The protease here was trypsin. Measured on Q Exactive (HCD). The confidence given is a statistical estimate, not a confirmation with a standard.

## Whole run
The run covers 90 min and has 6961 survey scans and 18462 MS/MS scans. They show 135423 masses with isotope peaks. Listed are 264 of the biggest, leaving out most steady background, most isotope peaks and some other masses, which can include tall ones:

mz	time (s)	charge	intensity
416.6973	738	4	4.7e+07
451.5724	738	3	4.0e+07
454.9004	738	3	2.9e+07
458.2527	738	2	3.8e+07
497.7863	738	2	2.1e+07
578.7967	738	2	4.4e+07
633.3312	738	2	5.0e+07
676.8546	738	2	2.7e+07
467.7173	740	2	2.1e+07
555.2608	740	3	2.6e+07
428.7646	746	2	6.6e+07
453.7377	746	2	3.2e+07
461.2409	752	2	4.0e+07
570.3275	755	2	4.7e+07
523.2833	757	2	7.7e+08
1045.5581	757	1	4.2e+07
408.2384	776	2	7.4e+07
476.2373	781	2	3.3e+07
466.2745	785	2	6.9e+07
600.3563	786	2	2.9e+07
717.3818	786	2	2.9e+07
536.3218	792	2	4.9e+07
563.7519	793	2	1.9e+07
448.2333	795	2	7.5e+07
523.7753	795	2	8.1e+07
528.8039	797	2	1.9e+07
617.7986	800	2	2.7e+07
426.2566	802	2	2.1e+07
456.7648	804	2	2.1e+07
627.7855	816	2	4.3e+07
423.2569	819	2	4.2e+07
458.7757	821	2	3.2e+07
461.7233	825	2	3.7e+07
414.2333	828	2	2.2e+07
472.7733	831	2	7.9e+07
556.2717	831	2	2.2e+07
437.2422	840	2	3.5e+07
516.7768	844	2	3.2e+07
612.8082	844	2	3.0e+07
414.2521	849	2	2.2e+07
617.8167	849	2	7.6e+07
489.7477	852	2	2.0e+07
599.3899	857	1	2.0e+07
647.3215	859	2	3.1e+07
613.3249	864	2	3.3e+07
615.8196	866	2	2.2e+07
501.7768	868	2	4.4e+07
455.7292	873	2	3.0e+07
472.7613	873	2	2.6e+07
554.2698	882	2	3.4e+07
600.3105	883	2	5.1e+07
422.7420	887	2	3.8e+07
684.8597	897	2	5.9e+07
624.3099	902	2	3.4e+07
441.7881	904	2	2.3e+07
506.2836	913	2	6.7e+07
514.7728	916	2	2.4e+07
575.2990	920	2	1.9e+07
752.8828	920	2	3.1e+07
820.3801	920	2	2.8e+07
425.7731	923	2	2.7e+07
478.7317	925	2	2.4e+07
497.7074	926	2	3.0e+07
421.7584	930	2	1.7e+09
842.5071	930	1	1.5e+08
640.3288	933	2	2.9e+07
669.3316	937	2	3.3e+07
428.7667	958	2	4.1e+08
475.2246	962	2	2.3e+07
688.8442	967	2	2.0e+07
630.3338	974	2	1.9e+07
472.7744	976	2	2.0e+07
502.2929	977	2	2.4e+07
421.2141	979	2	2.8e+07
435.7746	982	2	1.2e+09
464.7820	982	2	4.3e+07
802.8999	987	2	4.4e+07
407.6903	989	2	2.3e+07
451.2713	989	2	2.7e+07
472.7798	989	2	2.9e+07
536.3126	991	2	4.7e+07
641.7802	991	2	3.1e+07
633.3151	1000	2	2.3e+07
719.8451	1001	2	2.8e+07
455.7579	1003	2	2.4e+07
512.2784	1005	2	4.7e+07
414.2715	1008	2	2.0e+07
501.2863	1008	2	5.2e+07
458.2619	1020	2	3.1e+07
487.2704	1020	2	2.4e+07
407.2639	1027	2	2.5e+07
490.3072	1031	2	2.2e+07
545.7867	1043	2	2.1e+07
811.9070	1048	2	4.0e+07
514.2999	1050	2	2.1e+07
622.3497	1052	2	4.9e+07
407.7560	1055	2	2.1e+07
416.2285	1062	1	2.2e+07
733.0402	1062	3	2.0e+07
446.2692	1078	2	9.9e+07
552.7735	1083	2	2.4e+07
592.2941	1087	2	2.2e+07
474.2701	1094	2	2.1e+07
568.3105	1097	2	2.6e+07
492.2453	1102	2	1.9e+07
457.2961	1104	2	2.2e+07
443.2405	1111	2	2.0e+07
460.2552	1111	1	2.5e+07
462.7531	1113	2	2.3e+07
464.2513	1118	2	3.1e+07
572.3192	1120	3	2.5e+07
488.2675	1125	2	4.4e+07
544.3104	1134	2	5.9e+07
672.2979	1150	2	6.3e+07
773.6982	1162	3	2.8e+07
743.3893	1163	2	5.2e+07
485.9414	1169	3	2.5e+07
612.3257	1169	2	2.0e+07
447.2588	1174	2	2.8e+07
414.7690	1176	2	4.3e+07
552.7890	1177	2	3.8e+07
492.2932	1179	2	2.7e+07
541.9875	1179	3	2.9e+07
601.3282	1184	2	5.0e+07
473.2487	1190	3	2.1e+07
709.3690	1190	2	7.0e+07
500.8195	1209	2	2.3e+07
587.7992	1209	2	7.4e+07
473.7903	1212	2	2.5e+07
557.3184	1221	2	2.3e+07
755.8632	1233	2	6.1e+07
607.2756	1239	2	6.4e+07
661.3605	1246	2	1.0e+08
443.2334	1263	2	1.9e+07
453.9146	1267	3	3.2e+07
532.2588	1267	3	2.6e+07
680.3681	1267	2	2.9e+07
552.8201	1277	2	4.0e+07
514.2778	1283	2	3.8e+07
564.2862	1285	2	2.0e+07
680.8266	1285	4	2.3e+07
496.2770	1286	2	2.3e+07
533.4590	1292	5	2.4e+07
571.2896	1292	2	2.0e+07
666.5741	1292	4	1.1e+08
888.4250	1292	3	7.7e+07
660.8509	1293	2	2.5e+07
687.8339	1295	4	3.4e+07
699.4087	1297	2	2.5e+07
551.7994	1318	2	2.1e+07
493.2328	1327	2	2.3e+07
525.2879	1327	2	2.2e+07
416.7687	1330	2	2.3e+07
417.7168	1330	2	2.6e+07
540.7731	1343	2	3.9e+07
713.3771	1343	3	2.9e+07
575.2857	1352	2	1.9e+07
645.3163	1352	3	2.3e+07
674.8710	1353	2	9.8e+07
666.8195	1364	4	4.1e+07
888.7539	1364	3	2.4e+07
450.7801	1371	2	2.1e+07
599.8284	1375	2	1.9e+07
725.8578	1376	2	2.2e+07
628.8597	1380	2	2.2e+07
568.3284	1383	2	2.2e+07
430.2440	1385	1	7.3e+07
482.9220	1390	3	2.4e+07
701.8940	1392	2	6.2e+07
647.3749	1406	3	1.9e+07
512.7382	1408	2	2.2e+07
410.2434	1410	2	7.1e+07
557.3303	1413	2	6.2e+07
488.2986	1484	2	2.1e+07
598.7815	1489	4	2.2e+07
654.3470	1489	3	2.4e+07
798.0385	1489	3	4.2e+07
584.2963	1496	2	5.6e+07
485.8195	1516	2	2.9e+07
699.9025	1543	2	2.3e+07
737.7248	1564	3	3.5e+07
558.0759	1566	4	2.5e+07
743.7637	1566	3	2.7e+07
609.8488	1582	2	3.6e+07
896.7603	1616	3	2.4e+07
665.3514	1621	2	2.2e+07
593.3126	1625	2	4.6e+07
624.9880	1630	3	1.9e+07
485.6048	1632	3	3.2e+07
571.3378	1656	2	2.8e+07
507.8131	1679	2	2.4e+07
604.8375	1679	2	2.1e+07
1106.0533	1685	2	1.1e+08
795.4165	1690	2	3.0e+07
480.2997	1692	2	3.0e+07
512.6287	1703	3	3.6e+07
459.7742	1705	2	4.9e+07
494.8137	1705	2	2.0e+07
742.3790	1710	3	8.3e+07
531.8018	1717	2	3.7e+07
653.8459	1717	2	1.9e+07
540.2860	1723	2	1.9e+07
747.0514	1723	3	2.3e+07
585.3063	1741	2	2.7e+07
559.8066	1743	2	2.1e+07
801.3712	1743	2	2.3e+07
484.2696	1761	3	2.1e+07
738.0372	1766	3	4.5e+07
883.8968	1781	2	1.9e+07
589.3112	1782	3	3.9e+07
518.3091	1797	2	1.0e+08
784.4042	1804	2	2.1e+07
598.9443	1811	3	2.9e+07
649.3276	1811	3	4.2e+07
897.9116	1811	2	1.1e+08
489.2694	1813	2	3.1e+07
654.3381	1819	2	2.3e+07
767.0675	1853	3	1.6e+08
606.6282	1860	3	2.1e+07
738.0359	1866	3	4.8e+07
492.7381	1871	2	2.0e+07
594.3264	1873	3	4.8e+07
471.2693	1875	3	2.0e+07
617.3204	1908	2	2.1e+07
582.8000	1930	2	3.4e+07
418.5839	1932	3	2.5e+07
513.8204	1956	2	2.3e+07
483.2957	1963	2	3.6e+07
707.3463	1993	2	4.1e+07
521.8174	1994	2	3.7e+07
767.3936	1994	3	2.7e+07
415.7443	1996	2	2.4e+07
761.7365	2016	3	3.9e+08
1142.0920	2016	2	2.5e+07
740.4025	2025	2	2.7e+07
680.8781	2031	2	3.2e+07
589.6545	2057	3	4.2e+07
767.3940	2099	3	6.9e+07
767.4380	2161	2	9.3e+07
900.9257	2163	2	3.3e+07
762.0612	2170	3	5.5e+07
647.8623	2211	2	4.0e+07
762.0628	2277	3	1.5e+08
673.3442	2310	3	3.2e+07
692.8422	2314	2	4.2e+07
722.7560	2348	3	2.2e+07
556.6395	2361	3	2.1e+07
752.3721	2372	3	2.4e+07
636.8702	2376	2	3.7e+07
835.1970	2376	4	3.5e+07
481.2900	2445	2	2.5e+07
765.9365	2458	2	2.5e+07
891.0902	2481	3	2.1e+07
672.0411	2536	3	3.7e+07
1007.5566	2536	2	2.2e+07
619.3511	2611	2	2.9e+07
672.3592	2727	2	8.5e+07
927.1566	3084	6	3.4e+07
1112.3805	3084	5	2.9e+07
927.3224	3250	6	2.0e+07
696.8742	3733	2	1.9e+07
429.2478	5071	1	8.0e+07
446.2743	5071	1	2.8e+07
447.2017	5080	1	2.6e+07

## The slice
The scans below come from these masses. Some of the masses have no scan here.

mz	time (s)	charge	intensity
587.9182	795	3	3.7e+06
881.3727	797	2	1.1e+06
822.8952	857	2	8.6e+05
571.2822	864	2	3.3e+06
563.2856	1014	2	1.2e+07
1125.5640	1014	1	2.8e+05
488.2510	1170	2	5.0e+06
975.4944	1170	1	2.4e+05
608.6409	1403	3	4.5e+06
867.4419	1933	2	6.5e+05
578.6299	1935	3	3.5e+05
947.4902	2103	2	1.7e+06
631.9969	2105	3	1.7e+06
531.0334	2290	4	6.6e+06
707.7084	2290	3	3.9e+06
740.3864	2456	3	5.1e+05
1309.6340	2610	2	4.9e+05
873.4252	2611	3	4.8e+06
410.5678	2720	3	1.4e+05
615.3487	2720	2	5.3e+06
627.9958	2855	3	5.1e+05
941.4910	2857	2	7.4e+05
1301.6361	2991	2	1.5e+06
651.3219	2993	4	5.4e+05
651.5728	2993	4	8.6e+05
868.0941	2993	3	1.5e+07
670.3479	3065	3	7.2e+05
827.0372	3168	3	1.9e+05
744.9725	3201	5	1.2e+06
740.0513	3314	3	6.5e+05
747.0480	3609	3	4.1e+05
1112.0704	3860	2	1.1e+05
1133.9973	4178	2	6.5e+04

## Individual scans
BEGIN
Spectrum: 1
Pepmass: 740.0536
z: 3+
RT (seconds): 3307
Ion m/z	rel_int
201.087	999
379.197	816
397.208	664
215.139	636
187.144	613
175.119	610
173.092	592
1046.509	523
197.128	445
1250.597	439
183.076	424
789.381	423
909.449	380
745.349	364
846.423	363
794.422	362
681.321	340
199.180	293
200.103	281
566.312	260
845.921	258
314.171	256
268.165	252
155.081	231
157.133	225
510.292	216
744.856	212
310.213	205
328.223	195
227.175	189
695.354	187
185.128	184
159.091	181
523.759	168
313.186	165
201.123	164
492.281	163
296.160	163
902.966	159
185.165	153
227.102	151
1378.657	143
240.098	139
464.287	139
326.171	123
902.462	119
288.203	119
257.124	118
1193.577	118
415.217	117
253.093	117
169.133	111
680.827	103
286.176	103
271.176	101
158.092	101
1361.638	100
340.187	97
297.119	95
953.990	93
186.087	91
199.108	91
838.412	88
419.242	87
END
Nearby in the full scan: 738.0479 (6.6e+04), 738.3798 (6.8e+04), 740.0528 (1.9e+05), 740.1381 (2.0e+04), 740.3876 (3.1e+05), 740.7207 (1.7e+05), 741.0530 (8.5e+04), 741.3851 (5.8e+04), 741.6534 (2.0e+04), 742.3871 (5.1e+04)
Fragment assignments: 175.119 y1, 288.203 y2, 419.242 y3, 566.312 y4, 695.354 y5, 794.422 y6, 909.449 y7, 1046.509 y8, 523.759 y8^2, 1193.577 y9, 1250.597 y10, 1378.657 y11, 789.381 y13^2, 845.921 y14^2, 902.462 y15^2, 201.087 b2, 314.171 b3, 415.217 b4, 158.092 y1-NH3, 271.176 y2-NH3, 1361.638 y11-NH3, 680.827 y11-H2O^2, 681.321 y11-NH3^2, 744.856 y12-H2O^2, 745.349 y12-NH3^2, 183.076 b2-H2O, 296.160 b3-H2O, 397.208 b4-H2O, 510.292 b5-H2O, 173.092 a2, 286.176 a3, 157.133 internal-AL-CO, 185.128 internal-AL, 186.087 internal-QG, 187.144 internal-LT-CO, 197.128 internal-LT-H2O, 199.180 internal-LL-CO, 200.103 internal-AQ, 215.139 internal-LT, 227.175 internal-LL, 253.093 internal-HD, 257.124 internal-QQ, 310.213 internal-LTL-H2O, 313.186 internal-LAQ, 328.223 internal-LTL, 846.423 y14^2 isotope, 902.966 y15^2 isotope
Top hit: EALTLLAQQGFHDVEFMLR
Conf.: high

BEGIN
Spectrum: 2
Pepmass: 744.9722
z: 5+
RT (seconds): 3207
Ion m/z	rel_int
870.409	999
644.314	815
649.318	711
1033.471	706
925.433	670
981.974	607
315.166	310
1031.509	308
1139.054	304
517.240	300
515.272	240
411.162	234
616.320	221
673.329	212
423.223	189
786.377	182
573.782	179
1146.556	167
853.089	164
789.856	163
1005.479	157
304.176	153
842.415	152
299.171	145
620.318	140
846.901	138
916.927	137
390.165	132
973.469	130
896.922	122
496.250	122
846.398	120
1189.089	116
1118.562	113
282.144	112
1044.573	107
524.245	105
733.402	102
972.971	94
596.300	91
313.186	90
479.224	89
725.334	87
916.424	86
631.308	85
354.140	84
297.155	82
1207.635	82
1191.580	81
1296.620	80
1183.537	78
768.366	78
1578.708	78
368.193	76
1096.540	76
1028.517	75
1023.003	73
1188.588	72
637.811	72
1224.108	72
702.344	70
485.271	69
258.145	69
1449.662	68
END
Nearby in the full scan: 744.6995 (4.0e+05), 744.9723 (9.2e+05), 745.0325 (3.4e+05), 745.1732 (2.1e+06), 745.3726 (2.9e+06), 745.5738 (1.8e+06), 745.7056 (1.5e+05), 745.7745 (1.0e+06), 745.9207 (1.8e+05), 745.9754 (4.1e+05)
Fragment assignments: 423.223 y3, 649.318 y5, 786.377 y6, 1028.517 y8, 1191.580 y9, 1449.662 y11, 725.334 y11^2, 1578.708 y12, 789.856 y12^2, 846.398 y13^2, 896.922 y14^2, 925.433 y15^2, 981.974 y16^2, 1031.509 y17^2, 1139.054 y19^2, 1188.588 y20^2, 1224.108 y21^2, 304.176 b2, 515.272 b4, 644.314 b5, 870.409 b7, 1033.471 b8, 517.240 b8^2, 1146.556 b9, 573.782 b9^2, 637.811 b10^2, 673.329 b11^2, 258.145 y2-H2O, 631.308 y5-H2O, 768.366 y6-H2O, 916.424 y15-H2O^2, 916.927 y15-NH3^2, 972.971 y16-H2O^2, 973.469 y16-NH3^2, 1023.003 y17-NH3^2, 616.320 a5, 842.415 a7, 1005.479 a8, 1118.562 a9, 297.155 internal-VSQ-H2O, 299.171 internal-QAV, 313.186 internal-IQA, 315.166 internal-VSQ, 390.165 internal-PEY, 702.344 internal-PEYIQA, 846.901 y13^2 isotope, 1189.089 y20^2 isotope
Top hit: RFPNEPEYIQAVSQVLGTIEEEYNKHPEFEK
Conf.: high

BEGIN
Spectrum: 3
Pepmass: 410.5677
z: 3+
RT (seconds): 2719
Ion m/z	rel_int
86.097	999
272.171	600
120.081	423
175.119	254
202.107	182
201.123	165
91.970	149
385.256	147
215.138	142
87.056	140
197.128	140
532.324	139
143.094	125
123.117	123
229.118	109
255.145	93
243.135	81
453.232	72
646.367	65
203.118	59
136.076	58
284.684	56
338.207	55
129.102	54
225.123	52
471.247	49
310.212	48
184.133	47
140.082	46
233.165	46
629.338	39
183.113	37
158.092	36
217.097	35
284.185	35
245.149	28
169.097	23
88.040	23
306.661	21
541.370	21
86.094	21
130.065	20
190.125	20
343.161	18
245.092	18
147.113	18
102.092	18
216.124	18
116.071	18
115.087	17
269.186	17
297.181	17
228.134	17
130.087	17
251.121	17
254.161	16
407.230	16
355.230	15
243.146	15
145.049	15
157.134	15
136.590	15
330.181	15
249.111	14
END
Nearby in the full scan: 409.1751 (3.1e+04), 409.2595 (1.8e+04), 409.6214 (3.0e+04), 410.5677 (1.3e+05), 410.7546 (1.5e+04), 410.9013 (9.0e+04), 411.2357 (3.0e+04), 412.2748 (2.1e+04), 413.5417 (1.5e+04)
Fragment assignments: 175.119 y1, 272.171 y2, 136.590 y2^2, 385.256 y3, 532.324 y4, 646.367 y5, 243.135 b2, 471.247 b4, 158.092 y1-NH3, 254.161 y2-H2O, 255.145 y2-NH3, 629.338 y5-NH3, 225.123 b2-H2O, 338.207 b3-H2O, 453.232 b4-H2O, 215.138 a2, 201.123 internal-ID-CO, 228.134 internal-IN, 229.118 internal-ID, 343.161 internal-DIN, 86.097 immonium L/I, 87.056 immonium N, 88.040 immonium D, 120.081 immonium F
Top hit: ELIDINFLPR
Conf.: high

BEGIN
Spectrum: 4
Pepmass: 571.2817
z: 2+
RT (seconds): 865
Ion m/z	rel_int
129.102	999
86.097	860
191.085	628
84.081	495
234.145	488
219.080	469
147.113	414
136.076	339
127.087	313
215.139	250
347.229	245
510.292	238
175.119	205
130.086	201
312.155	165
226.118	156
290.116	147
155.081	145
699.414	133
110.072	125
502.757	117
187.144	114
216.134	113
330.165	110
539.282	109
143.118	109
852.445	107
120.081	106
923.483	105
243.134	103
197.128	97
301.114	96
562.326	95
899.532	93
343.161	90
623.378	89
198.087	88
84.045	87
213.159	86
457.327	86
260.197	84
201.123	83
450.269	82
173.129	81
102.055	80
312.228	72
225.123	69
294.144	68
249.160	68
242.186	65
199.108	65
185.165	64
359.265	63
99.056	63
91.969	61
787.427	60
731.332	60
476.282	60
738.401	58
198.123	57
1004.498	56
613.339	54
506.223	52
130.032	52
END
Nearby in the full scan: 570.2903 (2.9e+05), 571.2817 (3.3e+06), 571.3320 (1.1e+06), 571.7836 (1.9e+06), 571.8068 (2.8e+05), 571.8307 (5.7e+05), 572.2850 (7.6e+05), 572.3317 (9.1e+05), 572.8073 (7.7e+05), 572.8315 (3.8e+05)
Fragment assignments: 147.113 y1, 234.145 y2, 347.229 y3, 510.292 y4, 623.378 y5, 738.401 y6, 852.445 y7, 923.483 y8, 219.080 b2, 290.116 b3, 129.102 y1-H2O, 130.086 y1-NH3, 216.134 y2-H2O, 155.081 b2-CH4SO, 226.118 b3-CH4SO, 731.332 b7-CH4SO, 191.085 a2, 539.282 prec-CH4SO^2, 173.129 internal-LS-CO, 201.123 internal-LS, 301.114 internal-AND, 343.161 internal-NDI, 506.223 internal-NDIY, 84.081 immonium K-NH3, 86.097 immonium L/I, 136.076 immonium Y
Top hit: M(+15.99)AANDIYLSK
Conf.: high

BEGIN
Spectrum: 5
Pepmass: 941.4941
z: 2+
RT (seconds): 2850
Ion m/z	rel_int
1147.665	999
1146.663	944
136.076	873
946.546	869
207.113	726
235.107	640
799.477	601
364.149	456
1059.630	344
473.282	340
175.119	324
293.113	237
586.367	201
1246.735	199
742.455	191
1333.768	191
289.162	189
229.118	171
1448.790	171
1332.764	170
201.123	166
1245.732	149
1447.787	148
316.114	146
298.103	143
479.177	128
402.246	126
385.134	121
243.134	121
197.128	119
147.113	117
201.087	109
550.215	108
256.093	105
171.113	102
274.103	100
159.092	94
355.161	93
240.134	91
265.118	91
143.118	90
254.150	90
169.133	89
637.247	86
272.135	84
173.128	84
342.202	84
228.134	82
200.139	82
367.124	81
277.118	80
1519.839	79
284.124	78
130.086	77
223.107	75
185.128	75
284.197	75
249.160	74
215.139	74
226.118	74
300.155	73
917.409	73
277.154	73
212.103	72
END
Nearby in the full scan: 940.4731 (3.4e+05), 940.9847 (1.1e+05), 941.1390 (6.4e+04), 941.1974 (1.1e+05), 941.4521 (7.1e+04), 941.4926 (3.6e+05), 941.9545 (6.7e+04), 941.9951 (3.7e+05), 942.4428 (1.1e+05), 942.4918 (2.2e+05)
Fragment assignments: 175.119 y1, 289.162 y2, 402.246 y3, 473.282 y4, 586.367 y5, 742.455 y7, 799.477 y8, 946.546 y9, 1059.630 y10, 1146.663 y11, 1245.732 y12, 1332.764 y13, 1447.787 y14, 235.107 b2, 364.149 b3, 550.215 b5, 637.247 b6, 272.135 y2-NH3, 207.113 a2, 173.128 internal-SI-CO, 185.128 internal-IA, 200.139 internal-LN-CO, 201.087 internal-EA, 201.123 internal-SI, 228.134 internal-LN, 256.093 internal-ADS-H2O, 265.118 internal-YE-CO, 274.103 internal-ADS, 284.197 internal-VIA, 293.113 internal-YE, 298.103 internal-EAD-H2O, 316.114 internal-EAD, 479.177 internal-YEAD, 136.076 immonium Y, 1147.665 y11 isotope, 1246.735 y12 isotope, 1333.768 y13 isotope, 1448.790 y14 isotope
Top hit: AYEADSVSIFGGVIALNR
Conf.: high

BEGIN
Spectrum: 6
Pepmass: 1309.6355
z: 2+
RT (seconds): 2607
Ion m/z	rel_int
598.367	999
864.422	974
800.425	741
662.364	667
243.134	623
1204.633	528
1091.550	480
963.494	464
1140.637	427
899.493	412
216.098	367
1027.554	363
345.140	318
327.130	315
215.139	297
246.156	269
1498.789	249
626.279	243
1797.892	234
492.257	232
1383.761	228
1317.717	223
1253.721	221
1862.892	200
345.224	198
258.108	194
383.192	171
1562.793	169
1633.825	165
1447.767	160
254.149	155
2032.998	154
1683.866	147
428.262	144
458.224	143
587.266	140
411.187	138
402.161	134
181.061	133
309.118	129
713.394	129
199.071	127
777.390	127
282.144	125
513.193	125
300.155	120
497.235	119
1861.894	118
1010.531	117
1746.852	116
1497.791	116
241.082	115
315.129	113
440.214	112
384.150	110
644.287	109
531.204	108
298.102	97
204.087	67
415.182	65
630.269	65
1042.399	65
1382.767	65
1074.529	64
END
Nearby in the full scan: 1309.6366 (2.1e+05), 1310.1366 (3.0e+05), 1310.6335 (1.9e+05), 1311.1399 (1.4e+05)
Fragment assignments: 246.156 y2, 345.224 y3, 492.257 y4, 662.364 y6, 777.390 y7, 864.422 y8, 963.494 y9, 1091.550 y10, 1204.633 y11, 1317.717 y12, 1746.852 y16, 1861.894 y17, 243.134 b2, 458.224 b4, 587.266 b5, 644.287 b6, 428.262 y4-CH4SO, 598.367 y6-CH4SO, 713.394 y7-CH4SO, 800.425 y8-CH4SO, 899.493 y9-CH4SO, 1027.554 y10-CH4SO, 1074.529 y10-NH3, 1140.637 y11-CH4SO, 1253.721 y12-CH4SO, 1382.767 y13-CH4SO, 1497.791 y14-CH4SO, 1797.892 y17-CH4SO, 440.214 b4-H2O, 626.279 b6-H2O, 215.139 a2, 216.098 internal-SQ, 258.108 internal-QE, 282.144 internal-EGI-H2O, 300.155 internal-EGI, 315.129 internal-QEG, 327.130 internal-ESQ-H2O, 345.140 internal-ESQ, 402.161 internal-SQEG, 415.182 internal-EGID, 1862.892 y17 isotope
Top hit: IESQEGIDNADEILQVSDGLM(+15.99)VAR
Conf.: high

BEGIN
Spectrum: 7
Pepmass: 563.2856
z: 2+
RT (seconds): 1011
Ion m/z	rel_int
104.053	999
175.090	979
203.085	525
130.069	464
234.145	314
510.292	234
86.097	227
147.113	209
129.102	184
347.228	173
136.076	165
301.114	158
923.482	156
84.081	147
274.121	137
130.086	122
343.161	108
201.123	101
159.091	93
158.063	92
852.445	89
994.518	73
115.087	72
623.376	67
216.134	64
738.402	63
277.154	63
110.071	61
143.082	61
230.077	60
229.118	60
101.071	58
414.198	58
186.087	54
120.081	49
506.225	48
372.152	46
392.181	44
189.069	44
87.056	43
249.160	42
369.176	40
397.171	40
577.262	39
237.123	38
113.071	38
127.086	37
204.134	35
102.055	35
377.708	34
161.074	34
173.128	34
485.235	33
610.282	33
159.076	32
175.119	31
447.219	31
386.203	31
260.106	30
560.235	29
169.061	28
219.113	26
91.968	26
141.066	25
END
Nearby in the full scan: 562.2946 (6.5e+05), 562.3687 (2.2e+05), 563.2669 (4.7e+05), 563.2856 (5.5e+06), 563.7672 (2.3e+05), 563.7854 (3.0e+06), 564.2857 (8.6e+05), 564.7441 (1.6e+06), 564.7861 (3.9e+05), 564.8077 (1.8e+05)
Relative to scan 4, this peptide measures about 15.99 Da lighter. Shared peaks include that scan's y1, y2, y3, y4, y5, y6, y7 and y8. Shifted by that mass: that scan's b2 to 203.085, b3 to 274.121.
Fragment assignments: 147.113 y1, 234.145 y2, 347.228 y3, 510.292 y4, 623.376 y5, 738.402 y6, 852.445 y7, 923.482 y8, 994.518 y9, 203.085 b2, 274.121 b3, 129.102 y1-H2O, 130.086 y1-NH3, 216.134 y2-H2O, 175.090 a2, 115.087 internal-AA-CO, 143.082 internal-AA, 173.128 internal-LS-CO, 186.087 internal-AN, 201.123 internal-LS, 229.118 internal-DI, 230.077 internal-ND, 249.160 internal-IY-CO, 277.154 internal-IY, 301.114 internal-AND, 343.161 internal-NDI, 372.152 internal-AAND, 392.181 internal-DIY, 414.198 internal-ANDI, 506.225 internal-NDIY, 84.081 immonium K-NH3, 86.097 immonium L/I, 87.056 immonium N, 104.053 immonium M, 136.076 immonium Y
Top hit: MAANDIYLSK
Conf.: high

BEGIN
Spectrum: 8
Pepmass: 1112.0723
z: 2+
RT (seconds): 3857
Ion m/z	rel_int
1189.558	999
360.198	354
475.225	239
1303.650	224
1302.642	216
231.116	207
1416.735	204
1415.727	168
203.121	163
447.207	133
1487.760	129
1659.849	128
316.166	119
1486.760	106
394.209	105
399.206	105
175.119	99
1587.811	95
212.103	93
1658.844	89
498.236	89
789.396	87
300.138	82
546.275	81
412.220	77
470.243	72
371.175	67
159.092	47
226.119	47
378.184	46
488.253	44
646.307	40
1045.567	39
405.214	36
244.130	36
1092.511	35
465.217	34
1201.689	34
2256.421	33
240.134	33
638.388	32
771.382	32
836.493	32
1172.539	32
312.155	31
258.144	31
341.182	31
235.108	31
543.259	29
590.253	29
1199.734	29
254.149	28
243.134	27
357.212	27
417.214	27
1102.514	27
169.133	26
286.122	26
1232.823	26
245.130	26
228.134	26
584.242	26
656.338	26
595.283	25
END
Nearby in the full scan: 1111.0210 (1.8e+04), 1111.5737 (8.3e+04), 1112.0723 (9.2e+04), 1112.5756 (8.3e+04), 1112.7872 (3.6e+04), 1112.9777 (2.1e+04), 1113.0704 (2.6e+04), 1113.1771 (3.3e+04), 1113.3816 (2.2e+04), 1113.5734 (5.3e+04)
Fragment assignments: 175.119 y1, 360.198 y3, 475.225 y4, 590.253 y5, 1092.511 y9, 1189.558 y10, 595.283 y10^2, 1302.642 y11, 1415.727 y12, 1486.760 y13, 1587.811 y14, 1658.844 y15, 231.116 b2, 378.184 b3, 465.217 b4, 1172.539 y10-NH3, 447.207 b4-H2O, 546.275 b5-H2O, 789.396 b8-H2O, 203.121 a2, 226.119 internal-ATA-H2O, 235.108 internal-FS, 240.134 internal-SVA-H2O, 244.130 internal-ATA, 245.130 internal-PF, 258.144 internal-SVA, 357.212 internal-ATAL, 405.214 internal-FSVA, 1303.650 y11 isotope, 1416.735 y12 isotope, 1487.760 y13 isotope, 1659.849 y15 isotope
Top hit: MVFSVATALIPFLQNDDANR as its M+1 isotope
Conf.: fairly high

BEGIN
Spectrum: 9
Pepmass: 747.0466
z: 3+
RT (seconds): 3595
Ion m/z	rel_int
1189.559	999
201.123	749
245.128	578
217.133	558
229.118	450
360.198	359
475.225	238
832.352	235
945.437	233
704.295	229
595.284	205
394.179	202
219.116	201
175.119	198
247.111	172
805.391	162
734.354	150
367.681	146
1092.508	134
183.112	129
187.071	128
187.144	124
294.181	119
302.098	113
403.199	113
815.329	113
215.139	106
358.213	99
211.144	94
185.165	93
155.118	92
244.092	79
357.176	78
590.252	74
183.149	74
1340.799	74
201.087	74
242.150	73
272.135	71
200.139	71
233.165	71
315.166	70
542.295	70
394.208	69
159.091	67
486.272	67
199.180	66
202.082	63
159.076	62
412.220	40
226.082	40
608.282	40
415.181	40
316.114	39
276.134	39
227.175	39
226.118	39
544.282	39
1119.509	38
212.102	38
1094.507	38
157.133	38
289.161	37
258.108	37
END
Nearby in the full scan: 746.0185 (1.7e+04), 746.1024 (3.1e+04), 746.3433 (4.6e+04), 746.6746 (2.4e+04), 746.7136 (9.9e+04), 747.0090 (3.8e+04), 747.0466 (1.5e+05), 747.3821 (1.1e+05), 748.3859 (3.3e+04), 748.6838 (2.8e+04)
Fragment assignments: 175.119 y1, 289.161 y2, 360.198 y3, 475.225 y4, 590.252 y5, 704.295 y6, 832.352 y7, 945.437 y8, 1092.508 y9, 1189.559 y10, 595.284 y10^2, 247.111 b2, 394.179 b3, 272.135 y2-NH3, 815.329 y7-NH3, 183.112 b2-CH4SO, 734.354 b7-H2O, 805.391 b8-H2O, 219.116 a2, 159.076 internal-DA-CO, 183.149 internal-IP-CO, 187.071 internal-DA, 199.180 internal-LI-CO, 211.144 internal-IP, 217.133 internal-PF-CO, 227.175 internal-LI, 242.150 internal-LQ, 245.128 internal-PF, 302.098 internal-DDA, 358.213 internal-IPF, 486.272 internal-PFLQ
Top hit: M(+15.99)VFSVATALIPFLQNDDANR as its M+1 isotope
Conf.: fairly high

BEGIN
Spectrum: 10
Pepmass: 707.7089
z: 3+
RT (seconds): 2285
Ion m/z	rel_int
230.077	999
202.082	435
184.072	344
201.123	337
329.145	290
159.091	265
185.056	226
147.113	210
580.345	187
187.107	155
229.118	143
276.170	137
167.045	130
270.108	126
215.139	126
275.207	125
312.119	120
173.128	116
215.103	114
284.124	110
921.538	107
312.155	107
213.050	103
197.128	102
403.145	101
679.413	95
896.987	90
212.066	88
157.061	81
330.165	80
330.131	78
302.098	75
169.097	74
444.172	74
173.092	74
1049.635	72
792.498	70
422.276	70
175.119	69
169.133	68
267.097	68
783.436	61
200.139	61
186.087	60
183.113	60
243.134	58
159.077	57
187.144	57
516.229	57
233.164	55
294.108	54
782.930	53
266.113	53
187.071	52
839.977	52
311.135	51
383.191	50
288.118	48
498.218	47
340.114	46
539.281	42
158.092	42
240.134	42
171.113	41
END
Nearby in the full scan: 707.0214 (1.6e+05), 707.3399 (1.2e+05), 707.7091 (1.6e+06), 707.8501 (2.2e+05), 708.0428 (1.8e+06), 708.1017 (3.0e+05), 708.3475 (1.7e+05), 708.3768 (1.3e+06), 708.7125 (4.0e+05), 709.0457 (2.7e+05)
Fragment assignments: 147.113 y1, 275.207 y2, 422.276 y3, 580.345 y5, 679.413 y6, 792.498 y7, 921.538 y8, 1049.635 y9, 782.930 y14^2, 896.987 y16^2, 230.077 b2, 329.145 b3, 444.172 b4, 212.066 b2-H2O, 213.050 b2-NH3, 311.135 b3-H2O, 312.119 b3-NH3, 202.082 a2, 159.077 internal-GT, 173.092 internal-TA, 187.071 internal-AD, 187.107 internal-DV-CO, 187.144 internal-LT-CO, 197.128 internal-LT-H2O, 201.123 internal-DL-CO, 215.103 internal-DV, 215.139 internal-LT, 229.118 internal-DL, 243.134 internal-EL, 270.108 internal-TAD-H2O, 276.170 internal-FK, 288.118 internal-TAD, 302.098 internal-ADD, 312.155 internal-DLT-H2O, 330.131 internal-DVD, 330.165 internal-DLT, 403.145 internal-TADD, 783.436 y14^2 isotope
Top hit: NDVDLTADDLKELVGTFKK
Conf.: high

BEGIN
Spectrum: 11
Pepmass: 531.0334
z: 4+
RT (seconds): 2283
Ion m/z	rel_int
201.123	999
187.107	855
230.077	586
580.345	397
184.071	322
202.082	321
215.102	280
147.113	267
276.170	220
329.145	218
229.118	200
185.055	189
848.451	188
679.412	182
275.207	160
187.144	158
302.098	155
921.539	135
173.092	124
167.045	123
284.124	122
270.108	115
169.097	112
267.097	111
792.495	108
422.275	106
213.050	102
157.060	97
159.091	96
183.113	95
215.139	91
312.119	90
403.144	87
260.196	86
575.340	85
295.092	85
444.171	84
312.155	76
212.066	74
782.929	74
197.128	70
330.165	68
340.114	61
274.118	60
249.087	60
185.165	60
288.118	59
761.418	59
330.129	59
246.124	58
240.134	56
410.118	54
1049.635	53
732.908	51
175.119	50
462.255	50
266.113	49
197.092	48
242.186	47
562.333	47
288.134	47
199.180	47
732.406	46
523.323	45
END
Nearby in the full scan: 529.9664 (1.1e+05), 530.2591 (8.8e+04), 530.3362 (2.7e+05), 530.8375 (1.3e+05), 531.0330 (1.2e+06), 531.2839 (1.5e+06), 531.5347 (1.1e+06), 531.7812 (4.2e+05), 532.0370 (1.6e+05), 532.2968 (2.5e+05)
Same neutral mass as scan 10, at another charge and at about the same time. Recurring here: scan 10's y2, y3, y5, y6, y7, y8, y9 and y14^2.
Fragment assignments: 147.113 y1, 275.207 y2, 422.275 y3, 523.323 y4, 580.345 y5, 679.412 y6, 792.495 y7, 921.539 y8, 1049.635 y9, 732.406 y13^2, 782.929 y14^2, 230.077 b2, 329.145 b3, 444.171 b4, 562.333 y5-H2O, 212.066 b2-H2O, 213.050 b2-NH3, 312.119 b3-NH3, 202.082 a2, 270.108 internal-TAD-H2O, 288.118 internal-TAD, 302.098 internal-ADD, 312.155 internal-DLT-H2O, 330.129 internal-DVD, 330.165 internal-DLT, 403.144 internal-TADD, 732.908 y13^2 isotope
Top hit: NDVDLTADDLKELVGTFKK
Conf.: high

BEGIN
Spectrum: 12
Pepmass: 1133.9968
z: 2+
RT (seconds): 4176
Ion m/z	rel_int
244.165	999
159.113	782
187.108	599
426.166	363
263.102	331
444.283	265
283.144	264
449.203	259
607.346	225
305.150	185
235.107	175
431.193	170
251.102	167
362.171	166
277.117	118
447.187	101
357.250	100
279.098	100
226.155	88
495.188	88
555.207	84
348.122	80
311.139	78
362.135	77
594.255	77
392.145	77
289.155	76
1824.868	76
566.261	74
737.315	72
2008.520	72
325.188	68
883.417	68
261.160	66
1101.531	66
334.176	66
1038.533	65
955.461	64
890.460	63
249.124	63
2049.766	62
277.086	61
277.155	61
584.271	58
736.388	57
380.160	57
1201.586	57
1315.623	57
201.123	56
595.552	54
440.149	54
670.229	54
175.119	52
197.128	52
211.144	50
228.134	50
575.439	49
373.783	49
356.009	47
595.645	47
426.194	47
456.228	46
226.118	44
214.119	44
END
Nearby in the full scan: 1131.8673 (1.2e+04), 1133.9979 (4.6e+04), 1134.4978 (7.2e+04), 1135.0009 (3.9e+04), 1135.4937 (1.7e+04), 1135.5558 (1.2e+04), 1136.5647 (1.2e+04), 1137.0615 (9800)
Fragment assignments: 244.165 y2, 357.250 y3, 444.283 y4, 607.346 y5, 736.388 y6, 883.417 y7, 1101.531 y9, 187.108 b2, 334.176 b3, 449.203 b4, 226.155 y2-H2O, 890.460 y8-CH4SO, 1315.623 y11-CH4SO, 431.193 b4-H2O, 594.255 b5-H2O, 159.113 a2, 201.123 internal-SL, 211.144 internal-LP, 235.107 internal-FD-CO, 249.124 internal-FE-CO, 251.102 internal-YS, 263.102 internal-FD, 277.086 internal-M(+15.99)E, 277.117 internal-FE, 279.098 internal-DY, 283.144 internal-YF-CO, 311.139 internal-YF, 348.122 internal-AM(+15.99)E, 362.171 internal-VFD, 392.145 internal-FED, 426.166 internal-FDY, 440.149 internal-M(+15.99)EY, 495.188 internal-FAM(+15.99)E, 555.207 internal-DYFE
Top hit: SVFDYFEDYFAM(+15.99)EYSLPK
Conf.: high

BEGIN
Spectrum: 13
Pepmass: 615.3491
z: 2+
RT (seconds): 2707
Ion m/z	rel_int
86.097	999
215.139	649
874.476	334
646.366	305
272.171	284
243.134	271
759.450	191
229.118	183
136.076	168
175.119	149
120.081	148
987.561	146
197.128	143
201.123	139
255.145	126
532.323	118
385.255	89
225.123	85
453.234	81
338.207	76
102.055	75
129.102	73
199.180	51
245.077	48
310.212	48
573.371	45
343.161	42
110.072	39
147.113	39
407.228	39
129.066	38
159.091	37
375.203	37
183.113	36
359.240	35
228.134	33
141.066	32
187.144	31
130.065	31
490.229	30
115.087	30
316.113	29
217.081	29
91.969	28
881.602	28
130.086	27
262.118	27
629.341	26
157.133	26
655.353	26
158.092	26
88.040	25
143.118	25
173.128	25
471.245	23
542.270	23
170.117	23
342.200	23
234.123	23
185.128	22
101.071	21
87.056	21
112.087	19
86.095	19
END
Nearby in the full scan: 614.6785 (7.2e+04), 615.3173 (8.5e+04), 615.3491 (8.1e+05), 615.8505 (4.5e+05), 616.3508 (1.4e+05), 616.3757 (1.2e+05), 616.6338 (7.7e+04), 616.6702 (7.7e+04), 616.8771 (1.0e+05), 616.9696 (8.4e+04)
Same neutral mass as scan 3, at another charge and at about the same time. Shared peaks include that scan's b2, b4, y1, y2, y3, y4 and y5.
Fragment assignments: 175.119 y1, 272.171 y2, 385.255 y3, 532.323 y4, 646.366 y5, 759.450 y6, 874.476 y7, 987.561 y8, 243.134 b2, 471.245 b4, 158.092 y1-NH3, 255.145 y2-NH3, 629.341 y5-NH3, 225.123 b2-H2O, 338.207 b3-H2O, 453.234 b4-H2O, 102.055 a1, 215.139 a2, 201.123 internal-ID-CO, 228.134 internal-IN, 229.118 internal-ID, 234.123 internal-NF-CO, 262.118 internal-NF, 342.200 internal-LID, 343.161 internal-DIN, 375.203 internal-INF, 490.229 internal-DINF, 86.097 immonium L/I, 87.056 immonium N, 88.040 immonium D, 112.087 immonium R-NH3, 120.081 immonium F
Top hit: ELIDINFLPR
Conf.: high

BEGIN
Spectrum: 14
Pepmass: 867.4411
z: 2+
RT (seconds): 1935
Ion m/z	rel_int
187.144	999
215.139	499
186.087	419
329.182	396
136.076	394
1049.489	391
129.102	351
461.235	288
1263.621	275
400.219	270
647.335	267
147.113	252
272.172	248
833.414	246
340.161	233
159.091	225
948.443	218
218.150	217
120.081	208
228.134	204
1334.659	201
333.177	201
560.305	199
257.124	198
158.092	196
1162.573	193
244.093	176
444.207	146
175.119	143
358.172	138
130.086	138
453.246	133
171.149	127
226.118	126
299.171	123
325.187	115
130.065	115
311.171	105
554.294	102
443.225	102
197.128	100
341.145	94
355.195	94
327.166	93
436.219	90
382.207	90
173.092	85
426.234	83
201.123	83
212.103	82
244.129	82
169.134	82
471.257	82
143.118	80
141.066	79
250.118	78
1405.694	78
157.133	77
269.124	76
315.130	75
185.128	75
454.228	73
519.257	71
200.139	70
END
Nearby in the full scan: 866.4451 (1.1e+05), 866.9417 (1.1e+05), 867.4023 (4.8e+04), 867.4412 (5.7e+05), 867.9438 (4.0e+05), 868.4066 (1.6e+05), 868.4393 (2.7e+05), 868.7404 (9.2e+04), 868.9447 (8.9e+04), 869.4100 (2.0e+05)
Fragment assignments: 147.113 y1, 218.150 y2, 333.177 y3, 461.235 y4, 560.305 y5, 647.335 y6, 833.414 y7, 948.443 y8, 1049.489 y9, 1162.573 y10, 1263.621 y11, 1334.659 y12, 1405.694 y13, 215.139 b2, 329.182 b3, 400.219 b4, 471.257 b5, 129.102 y1-H2O, 130.086 y1-NH3, 200.139 y2-H2O, 201.123 y2-NH3, 443.225 y4-H2O, 444.207 y4-NH3, 197.128 b2-H2O, 311.171 b3-H2O, 382.207 b4-H2O, 453.246 b5-H2O, 454.228 b5-NH3, 554.294 b6-H2O, 187.144 a2, 158.092 internal-NA-CO, 173.092 internal-AT, 186.087 internal-NA, 226.118 internal-AAT-H2O, 228.134 internal-LN, 244.093 internal-QD, 244.129 internal-AAT, 257.124 internal-NAA, 299.171 internal-LNA, 315.130 internal-QDA, 358.172 internal-NAAT, 159.091 immonium W
Top hit: TLNAATLTDWSVQDAK
Conf.: high

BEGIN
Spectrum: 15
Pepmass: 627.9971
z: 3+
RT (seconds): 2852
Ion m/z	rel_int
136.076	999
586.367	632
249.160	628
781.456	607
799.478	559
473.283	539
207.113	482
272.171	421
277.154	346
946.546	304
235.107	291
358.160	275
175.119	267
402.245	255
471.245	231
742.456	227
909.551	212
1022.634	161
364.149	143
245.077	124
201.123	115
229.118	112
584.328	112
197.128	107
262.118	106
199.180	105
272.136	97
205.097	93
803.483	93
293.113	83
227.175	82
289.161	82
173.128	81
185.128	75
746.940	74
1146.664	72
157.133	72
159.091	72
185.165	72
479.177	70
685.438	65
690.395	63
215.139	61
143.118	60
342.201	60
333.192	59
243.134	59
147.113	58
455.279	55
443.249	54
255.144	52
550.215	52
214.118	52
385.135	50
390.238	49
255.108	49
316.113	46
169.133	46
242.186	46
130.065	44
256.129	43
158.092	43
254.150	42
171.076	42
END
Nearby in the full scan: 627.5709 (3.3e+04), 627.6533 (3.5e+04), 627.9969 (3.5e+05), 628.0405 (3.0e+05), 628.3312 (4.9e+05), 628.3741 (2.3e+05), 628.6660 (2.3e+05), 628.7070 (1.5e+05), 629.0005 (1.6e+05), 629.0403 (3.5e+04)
The same neutral mass as scan 5, at another charge and at about the same time. The peaks in common include scan 5's y2, y3, y4, y5, y7, y8, y9 and y11.
Fragment assignments: 175.119 y1, 289.161 y2, 402.245 y3, 473.283 y4, 586.367 y5, 685.438 y6, 742.456 y7, 799.478 y8, 946.546 y9, 1146.664 y11, 235.107 b2, 364.149 b3, 550.215 b5, 158.092 y1-NH3, 272.136 y2-NH3, 207.113 a2, 157.133 internal-IA-CO, 173.128 internal-SI-CO, 185.128 internal-IA, 201.123 internal-SI, 205.097 internal-FG, 214.118 internal-GGV, 262.118 internal-FGG, 293.113 internal-YE, 316.113 internal-EAD, 479.177 internal-YEAD, 136.076 immonium Y
Top hit: AYEADSVSIFGGVIALNR
Conf.: high

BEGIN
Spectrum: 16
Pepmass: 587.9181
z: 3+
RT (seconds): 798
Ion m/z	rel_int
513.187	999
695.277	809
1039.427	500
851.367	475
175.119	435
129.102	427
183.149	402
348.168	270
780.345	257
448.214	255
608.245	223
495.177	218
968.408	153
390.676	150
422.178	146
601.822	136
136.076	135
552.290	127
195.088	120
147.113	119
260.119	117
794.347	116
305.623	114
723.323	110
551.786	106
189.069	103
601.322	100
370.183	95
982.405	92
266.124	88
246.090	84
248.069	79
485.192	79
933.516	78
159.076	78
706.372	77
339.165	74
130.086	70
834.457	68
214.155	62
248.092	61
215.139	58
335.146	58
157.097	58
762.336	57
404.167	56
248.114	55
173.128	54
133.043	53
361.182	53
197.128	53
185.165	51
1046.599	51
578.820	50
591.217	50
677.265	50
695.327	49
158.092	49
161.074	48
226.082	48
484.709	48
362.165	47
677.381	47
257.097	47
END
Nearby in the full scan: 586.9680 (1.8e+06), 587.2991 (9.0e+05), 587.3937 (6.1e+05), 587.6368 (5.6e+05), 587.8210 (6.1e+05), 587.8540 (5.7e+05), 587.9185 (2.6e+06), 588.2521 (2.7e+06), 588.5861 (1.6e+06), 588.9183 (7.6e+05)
Fragment assignments: 175.119 y1, 361.182 y3, 448.214 y4, 608.245 y5, 695.277 y6, 794.347 y7, 851.367 y8, 982.405 y9, 1039.427 y10, 195.088 b2, 266.124 b3, 513.187 b5, 257.097 b5^2, 305.623 b6^2, 723.323 b7, 362.165 b7^2, 780.345 b8, 390.676 b8^2, 968.408 b10, 484.709 b10^2, 158.092 y1-NH3, 591.217 y5-NH3, 677.265 y6-H2O, 248.114 b3-H2O, 335.146 b4-H2O, 495.177 b5-H2O, 248.092 b5-H2O^2, 762.336 b8-H2O, 485.192 a5, 695.327 a7, 129.102 internal-GV-CO, 157.097 internal-GV, 159.076 internal-AS, 161.074 internal-GM-CO, 189.069 internal-GM, 246.090 internal-GMG, 248.069 internal-SC(+57.02), 133.043 immonium C(cam)
Top hit: HGASC(+57.02)PIGMGVSC(+57.02)SADR
Conf.: fairly high

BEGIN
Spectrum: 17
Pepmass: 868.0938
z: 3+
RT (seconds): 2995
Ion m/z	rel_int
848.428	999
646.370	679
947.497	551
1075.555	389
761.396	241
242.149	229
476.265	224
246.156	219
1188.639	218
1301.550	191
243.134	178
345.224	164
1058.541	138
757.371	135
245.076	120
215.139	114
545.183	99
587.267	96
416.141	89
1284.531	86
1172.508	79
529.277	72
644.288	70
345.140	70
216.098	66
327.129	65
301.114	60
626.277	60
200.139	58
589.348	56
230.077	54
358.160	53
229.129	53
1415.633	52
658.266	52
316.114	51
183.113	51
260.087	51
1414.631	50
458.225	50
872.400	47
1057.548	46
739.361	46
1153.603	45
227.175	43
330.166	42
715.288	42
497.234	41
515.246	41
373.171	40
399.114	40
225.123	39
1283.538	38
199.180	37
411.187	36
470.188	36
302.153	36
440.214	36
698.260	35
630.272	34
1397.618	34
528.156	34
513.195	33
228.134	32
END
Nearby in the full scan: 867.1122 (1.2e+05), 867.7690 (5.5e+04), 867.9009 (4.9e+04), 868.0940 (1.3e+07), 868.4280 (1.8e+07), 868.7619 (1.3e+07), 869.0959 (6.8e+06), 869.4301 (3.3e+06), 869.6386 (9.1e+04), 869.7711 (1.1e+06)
Relative to scan 6, this peptide measures about 16.00 Da lighter. Recurring here: that scan's b2, b4, b5, b6, y2 and y3. Shifted by that mass: that scan's y4 to 476.265, y6 to 646.370, y7 to 761.396, y8 to 848.428, y9 to 947.497.
Fragment assignments: 246.156 y2, 345.224 y3, 476.265 y4, 589.348 y5, 646.370 y6, 761.396 y7, 848.428 y8, 947.497 y9, 1075.555 y10, 1188.639 y11, 243.134 b2, 330.166 b3, 458.225 b4, 587.267 b5, 644.288 b6, 757.371 b7, 872.400 b8, 1172.508 b11, 1301.550 b12, 1414.631 b13, 229.129 y2-NH3, 1057.548 y10-H2O, 529.277 y10-H2O^2, 225.123 b2-H2O, 440.214 b4-H2O, 626.277 b6-H2O, 739.361 b7-H2O, 1283.538 b12-H2O, 1284.531 b12-NH3, 215.139 a2, 199.180 internal-IL-CO, 200.139 internal-QV-CO, 216.098 internal-SQ, 227.175 internal-IL, 228.134 internal-QV, 230.077 internal-DN, 242.149 internal-LQ, 245.076 internal-DE, 260.087 internal-SDG, 301.114 internal-DNA, 302.153 internal-GLM, 316.114 internal-ADE, 327.129 internal-ESQ-H2O, 345.140 internal-ESQ, 358.160 internal-DEI, 373.171 internal-SDGL, 416.141 internal-DNAD, 1415.633 b13 isotope
Top hit: IESQEGIDNADEILQVSDGLMVAR
Conf.: high

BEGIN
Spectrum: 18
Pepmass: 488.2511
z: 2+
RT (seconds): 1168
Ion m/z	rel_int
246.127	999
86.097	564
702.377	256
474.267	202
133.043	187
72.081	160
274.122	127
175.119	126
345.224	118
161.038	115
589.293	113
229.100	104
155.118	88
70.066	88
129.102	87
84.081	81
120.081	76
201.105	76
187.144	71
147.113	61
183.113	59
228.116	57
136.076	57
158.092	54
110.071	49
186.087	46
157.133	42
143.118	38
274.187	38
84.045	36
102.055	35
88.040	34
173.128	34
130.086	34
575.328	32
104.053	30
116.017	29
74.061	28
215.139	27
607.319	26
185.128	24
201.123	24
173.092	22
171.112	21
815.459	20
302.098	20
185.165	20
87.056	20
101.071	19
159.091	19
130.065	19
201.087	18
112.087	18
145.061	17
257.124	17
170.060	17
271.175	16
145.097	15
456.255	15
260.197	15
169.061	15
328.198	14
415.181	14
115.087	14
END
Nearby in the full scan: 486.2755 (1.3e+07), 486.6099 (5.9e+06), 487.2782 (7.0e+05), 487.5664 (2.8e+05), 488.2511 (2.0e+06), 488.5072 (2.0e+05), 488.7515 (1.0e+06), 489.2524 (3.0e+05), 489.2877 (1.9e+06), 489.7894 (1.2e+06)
Fragment assignments: 175.119 y1, 345.224 y3, 474.267 y4, 589.293 y5, 702.377 y6, 815.459 y7, 274.122 b2, 158.092 y1-NH3, 271.175 y2-NH3, 328.198 y3-NH3, 456.255 y4-H2O, 133.043 a1, 246.127 a2, 143.118 internal-GL-CO, 171.112 internal-GL, 302.098 internal-DEG, 415.181 internal-LDEG, 84.045 immonium E-H2O, 86.097 immonium L/I, 88.040 immonium D, 102.055 immonium E, 112.087 immonium R-NH3
Top hit: C(+57.02)ILDEGLR
Conf.: high

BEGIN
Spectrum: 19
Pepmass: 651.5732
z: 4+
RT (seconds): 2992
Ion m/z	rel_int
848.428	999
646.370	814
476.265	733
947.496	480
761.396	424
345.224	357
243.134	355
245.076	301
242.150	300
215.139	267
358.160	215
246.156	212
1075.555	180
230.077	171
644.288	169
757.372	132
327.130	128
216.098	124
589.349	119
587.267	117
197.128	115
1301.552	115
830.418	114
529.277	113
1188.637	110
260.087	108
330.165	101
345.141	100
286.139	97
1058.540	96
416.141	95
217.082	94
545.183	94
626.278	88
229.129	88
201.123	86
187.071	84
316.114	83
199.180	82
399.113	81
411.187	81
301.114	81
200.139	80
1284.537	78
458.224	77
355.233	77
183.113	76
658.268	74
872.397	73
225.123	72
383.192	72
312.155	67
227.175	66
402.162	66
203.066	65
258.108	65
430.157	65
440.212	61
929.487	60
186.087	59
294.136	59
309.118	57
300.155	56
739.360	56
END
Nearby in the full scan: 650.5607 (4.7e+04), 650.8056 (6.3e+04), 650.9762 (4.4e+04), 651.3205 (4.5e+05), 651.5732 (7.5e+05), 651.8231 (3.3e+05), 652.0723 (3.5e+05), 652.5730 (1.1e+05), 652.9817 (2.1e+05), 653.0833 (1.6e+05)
Fragment assignments: 246.156 y2, 345.224 y3, 476.265 y4, 589.349 y5, 646.370 y6, 761.396 y7, 848.428 y8, 947.496 y9, 1075.555 y10, 1188.637 y11, 243.134 b2, 330.165 b3, 458.224 b4, 587.267 b5, 644.288 b6, 757.372 b7, 872.397 b8, 1301.552 b12, 229.129 y2-NH3, 830.418 y8-H2O, 929.487 y9-H2O, 529.277 y10-H2O^2, 225.123 b2-H2O, 312.155 b3-H2O, 440.212 b4-H2O, 626.278 b6-H2O, 739.360 b7-H2O, 215.139 a2, 186.087 internal-NA, 187.071 internal-EG, 199.180 internal-IL-CO, 203.066 internal-SD, 216.098 internal-SQ, 217.082 internal-ES, 227.175 internal-IL, 230.077 internal-DN, 242.150 internal-LQ, 245.076 internal-DE, 258.108 internal-QE, 260.087 internal-SDG, 286.139 internal-GID, 300.155 internal-EGI, 301.114 internal-DNA, 316.114 internal-ADE, 327.130 internal-ESQ-H2O, 345.141 internal-ESQ, 355.233 internal-ILQ, 358.160 internal-DEI, 402.162 internal-SQEG, 416.141 internal-DNAD, 430.157 internal-NADE
Top hit: IESQEGIDNADEILQVSDGLMVAR as its M+1 isotope
Conf.: high

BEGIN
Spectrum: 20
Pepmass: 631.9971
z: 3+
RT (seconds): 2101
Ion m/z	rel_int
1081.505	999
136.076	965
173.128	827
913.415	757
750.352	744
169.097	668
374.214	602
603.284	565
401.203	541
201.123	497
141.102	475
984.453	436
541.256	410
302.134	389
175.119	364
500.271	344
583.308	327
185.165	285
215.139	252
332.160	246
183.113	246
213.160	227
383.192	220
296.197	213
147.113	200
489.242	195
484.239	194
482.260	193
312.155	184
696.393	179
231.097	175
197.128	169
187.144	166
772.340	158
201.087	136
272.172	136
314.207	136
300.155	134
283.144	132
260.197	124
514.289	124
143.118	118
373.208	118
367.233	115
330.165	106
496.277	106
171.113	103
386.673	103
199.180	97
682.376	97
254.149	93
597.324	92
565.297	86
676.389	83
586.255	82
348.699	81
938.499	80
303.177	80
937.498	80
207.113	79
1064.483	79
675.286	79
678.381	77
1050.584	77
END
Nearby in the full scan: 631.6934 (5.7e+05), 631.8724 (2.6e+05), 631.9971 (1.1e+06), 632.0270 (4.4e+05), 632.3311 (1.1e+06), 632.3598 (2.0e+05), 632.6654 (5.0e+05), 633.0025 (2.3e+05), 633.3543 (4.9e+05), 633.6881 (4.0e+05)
Fragment assignments: 175.119 y1, 303.177 y2, 374.214 y3, 489.242 y4, 603.284 y5, 750.352 y6, 913.415 y7, 984.453 y8, 1081.505 y9, 541.256 y9^2, 201.123 b2, 330.165 b3, 401.203 b4, 500.271 b5, 586.255 y5-NH3, 1064.483 y9-NH3, 183.113 b2-H2O, 312.155 b3-H2O, 383.192 b4-H2O, 482.260 b5-H2O, 696.393 b7-H2O, 173.128 a2, 373.208 a4, 141.102 internal-PA-CO, 143.118 internal-AV-CO, 169.097 internal-PA, 171.113 internal-AV, 185.165 internal-VI-CO, 187.144 internal-IT-CO, 197.128 internal-VP, 201.087 internal-EA, 213.160 internal-VI, 215.139 internal-IT, 231.097 internal-TE, 296.197 internal-VIT-H2O, 300.155 internal-EAV, 302.134 internal-TEA, 314.207 internal-VIT, 332.160 internal-PAY, 136.076 immonium Y
Top hit: VTEAVITVPAYFNDAQR
Conf.: high

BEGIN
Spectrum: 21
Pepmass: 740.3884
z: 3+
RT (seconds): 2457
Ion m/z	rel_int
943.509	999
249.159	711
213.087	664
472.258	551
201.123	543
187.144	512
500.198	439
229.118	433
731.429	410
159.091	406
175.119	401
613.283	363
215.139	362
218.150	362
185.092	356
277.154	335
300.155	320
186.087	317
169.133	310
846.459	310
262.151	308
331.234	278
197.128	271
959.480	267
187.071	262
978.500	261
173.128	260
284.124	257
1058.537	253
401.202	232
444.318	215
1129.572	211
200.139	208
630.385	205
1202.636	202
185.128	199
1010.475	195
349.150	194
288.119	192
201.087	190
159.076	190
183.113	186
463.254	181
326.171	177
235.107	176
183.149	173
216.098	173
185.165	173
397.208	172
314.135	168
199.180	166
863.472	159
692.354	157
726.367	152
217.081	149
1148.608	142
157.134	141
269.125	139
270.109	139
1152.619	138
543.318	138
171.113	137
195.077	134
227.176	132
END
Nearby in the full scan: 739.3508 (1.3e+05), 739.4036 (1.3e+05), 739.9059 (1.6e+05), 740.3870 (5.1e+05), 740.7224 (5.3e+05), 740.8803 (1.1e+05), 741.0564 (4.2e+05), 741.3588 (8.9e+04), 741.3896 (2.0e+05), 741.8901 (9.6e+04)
Fragment assignments: 218.150 y2, 331.234 y3, 444.318 y4, 630.385 y6, 731.429 y7, 846.459 y8, 943.509 y9, 472.258 y9^2, 1058.537 y10, 1129.572 y11, 277.154 b2, 200.139 y2-H2O, 201.123 y2-NH3, 463.254 y9-H2O^2, 959.480 b9-H2O, 249.159 a2, 270.109 internal-TGE-H2O, 284.124 internal-ADP, 288.119 internal-TGE, 300.155 internal-LAD, 314.135 internal-PDT, 349.150 internal-YGQ, 397.208 internal-LADP, 401.202 internal-TLAD, 500.198 internal-PDTGE, 613.283 internal-PDTGEI
Top hit: LYGQTLAETLADPDTGEIIAK
Conf.: high

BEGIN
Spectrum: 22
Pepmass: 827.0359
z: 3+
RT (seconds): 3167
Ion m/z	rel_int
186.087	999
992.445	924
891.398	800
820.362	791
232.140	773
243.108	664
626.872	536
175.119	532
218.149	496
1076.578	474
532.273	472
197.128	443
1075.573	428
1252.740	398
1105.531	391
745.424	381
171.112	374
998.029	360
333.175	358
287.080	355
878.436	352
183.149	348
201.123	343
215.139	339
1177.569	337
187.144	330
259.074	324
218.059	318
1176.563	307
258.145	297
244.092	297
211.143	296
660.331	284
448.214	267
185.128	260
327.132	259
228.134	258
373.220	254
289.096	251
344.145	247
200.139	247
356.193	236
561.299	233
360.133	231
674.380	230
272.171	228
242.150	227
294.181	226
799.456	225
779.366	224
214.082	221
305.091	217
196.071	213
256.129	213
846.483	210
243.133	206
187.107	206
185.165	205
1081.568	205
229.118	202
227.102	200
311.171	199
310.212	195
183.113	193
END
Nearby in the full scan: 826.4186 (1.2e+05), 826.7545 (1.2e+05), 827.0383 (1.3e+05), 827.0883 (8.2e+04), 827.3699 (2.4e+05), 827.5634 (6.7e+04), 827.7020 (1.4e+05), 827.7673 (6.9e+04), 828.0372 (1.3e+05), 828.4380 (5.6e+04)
Fragment assignments: 218.149 y2, 333.175 y3, 532.273 y5, 660.331 y6, 820.362 y7, 891.398 y8, 992.445 y9, 1105.531 y10, 1176.563 y11, 218.059 b2, 305.091 b3, 200.139 y2-H2O, 201.123 y2-NH3, 287.080 b3-H2O, 344.145 internal-DDI, 360.133 internal-AC(+57.02)Q, 1177.569 y11 isotope
Top hit: GC(+57.02)SVDDIYYMVAITAC(+57.02)QAQDAK
Conf.: high

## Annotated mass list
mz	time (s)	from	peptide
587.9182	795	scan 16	HGASC(+57.02)PIGMGVSC(+57.02)SADR
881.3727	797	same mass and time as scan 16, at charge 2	HGASC(+57.02)PIGMGVSC(+57.02)SADR
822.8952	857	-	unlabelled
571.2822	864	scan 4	M(+15.99)AANDIYLSK
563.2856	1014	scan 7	MAANDIYLSK
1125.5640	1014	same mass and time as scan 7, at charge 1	MAANDIYLSK
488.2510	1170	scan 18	C(+57.02)ILDEGLR
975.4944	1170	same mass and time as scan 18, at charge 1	C(+57.02)ILDEGLR
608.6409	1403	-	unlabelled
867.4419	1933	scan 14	TLNAATLTDWSVQDAK
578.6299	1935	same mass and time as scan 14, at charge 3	TLNAATLTDWSVQDAK
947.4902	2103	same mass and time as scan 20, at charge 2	VTEAVITVPAYFNDAQR
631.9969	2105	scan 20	VTEAVITVPAYFNDAQR
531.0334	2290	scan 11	NDVDLTADDLKELVGTFKK
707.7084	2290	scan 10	NDVDLTADDLKELVGTFKK
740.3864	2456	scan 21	LYGQTLAETLADPDTGEIIAK
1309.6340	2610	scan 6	IESQEGIDNADEILQVSDGLM(+15.99)VAR
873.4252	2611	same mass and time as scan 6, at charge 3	IESQEGIDNADEILQVSDGLM(+15.99)VAR
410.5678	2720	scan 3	ELIDINFLPR
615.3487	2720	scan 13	ELIDINFLPR
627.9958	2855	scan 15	AYEADSVSIFGGVIALNR
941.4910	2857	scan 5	AYEADSVSIFGGVIALNR
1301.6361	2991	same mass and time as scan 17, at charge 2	IESQEGIDNADEILQVSDGLMVAR
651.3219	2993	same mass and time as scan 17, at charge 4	IESQEGIDNADEILQVSDGLMVAR
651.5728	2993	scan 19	IESQEGIDNADEILQVSDGLMVAR as its M+1 isotope
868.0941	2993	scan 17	IESQEGIDNADEILQVSDGLMVAR
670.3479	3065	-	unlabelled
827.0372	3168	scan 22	GC(+57.02)SVDDIYYMVAITAC(+57.02)QAQDAK
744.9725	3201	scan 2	RFPNEPEYIQAVSQVLGTIEEEYNKHPEFEK
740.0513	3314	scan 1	EALTLLAQQGFHDVEFMLR
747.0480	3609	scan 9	M(+15.99)VFSVATALIPFLQNDDANR as its M+1 isotope
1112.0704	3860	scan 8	MVFSVATALIPFLQNDDANR as its M+1 isotope
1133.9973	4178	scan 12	SVFDYFEDYFAM(+15.99)EYSLPK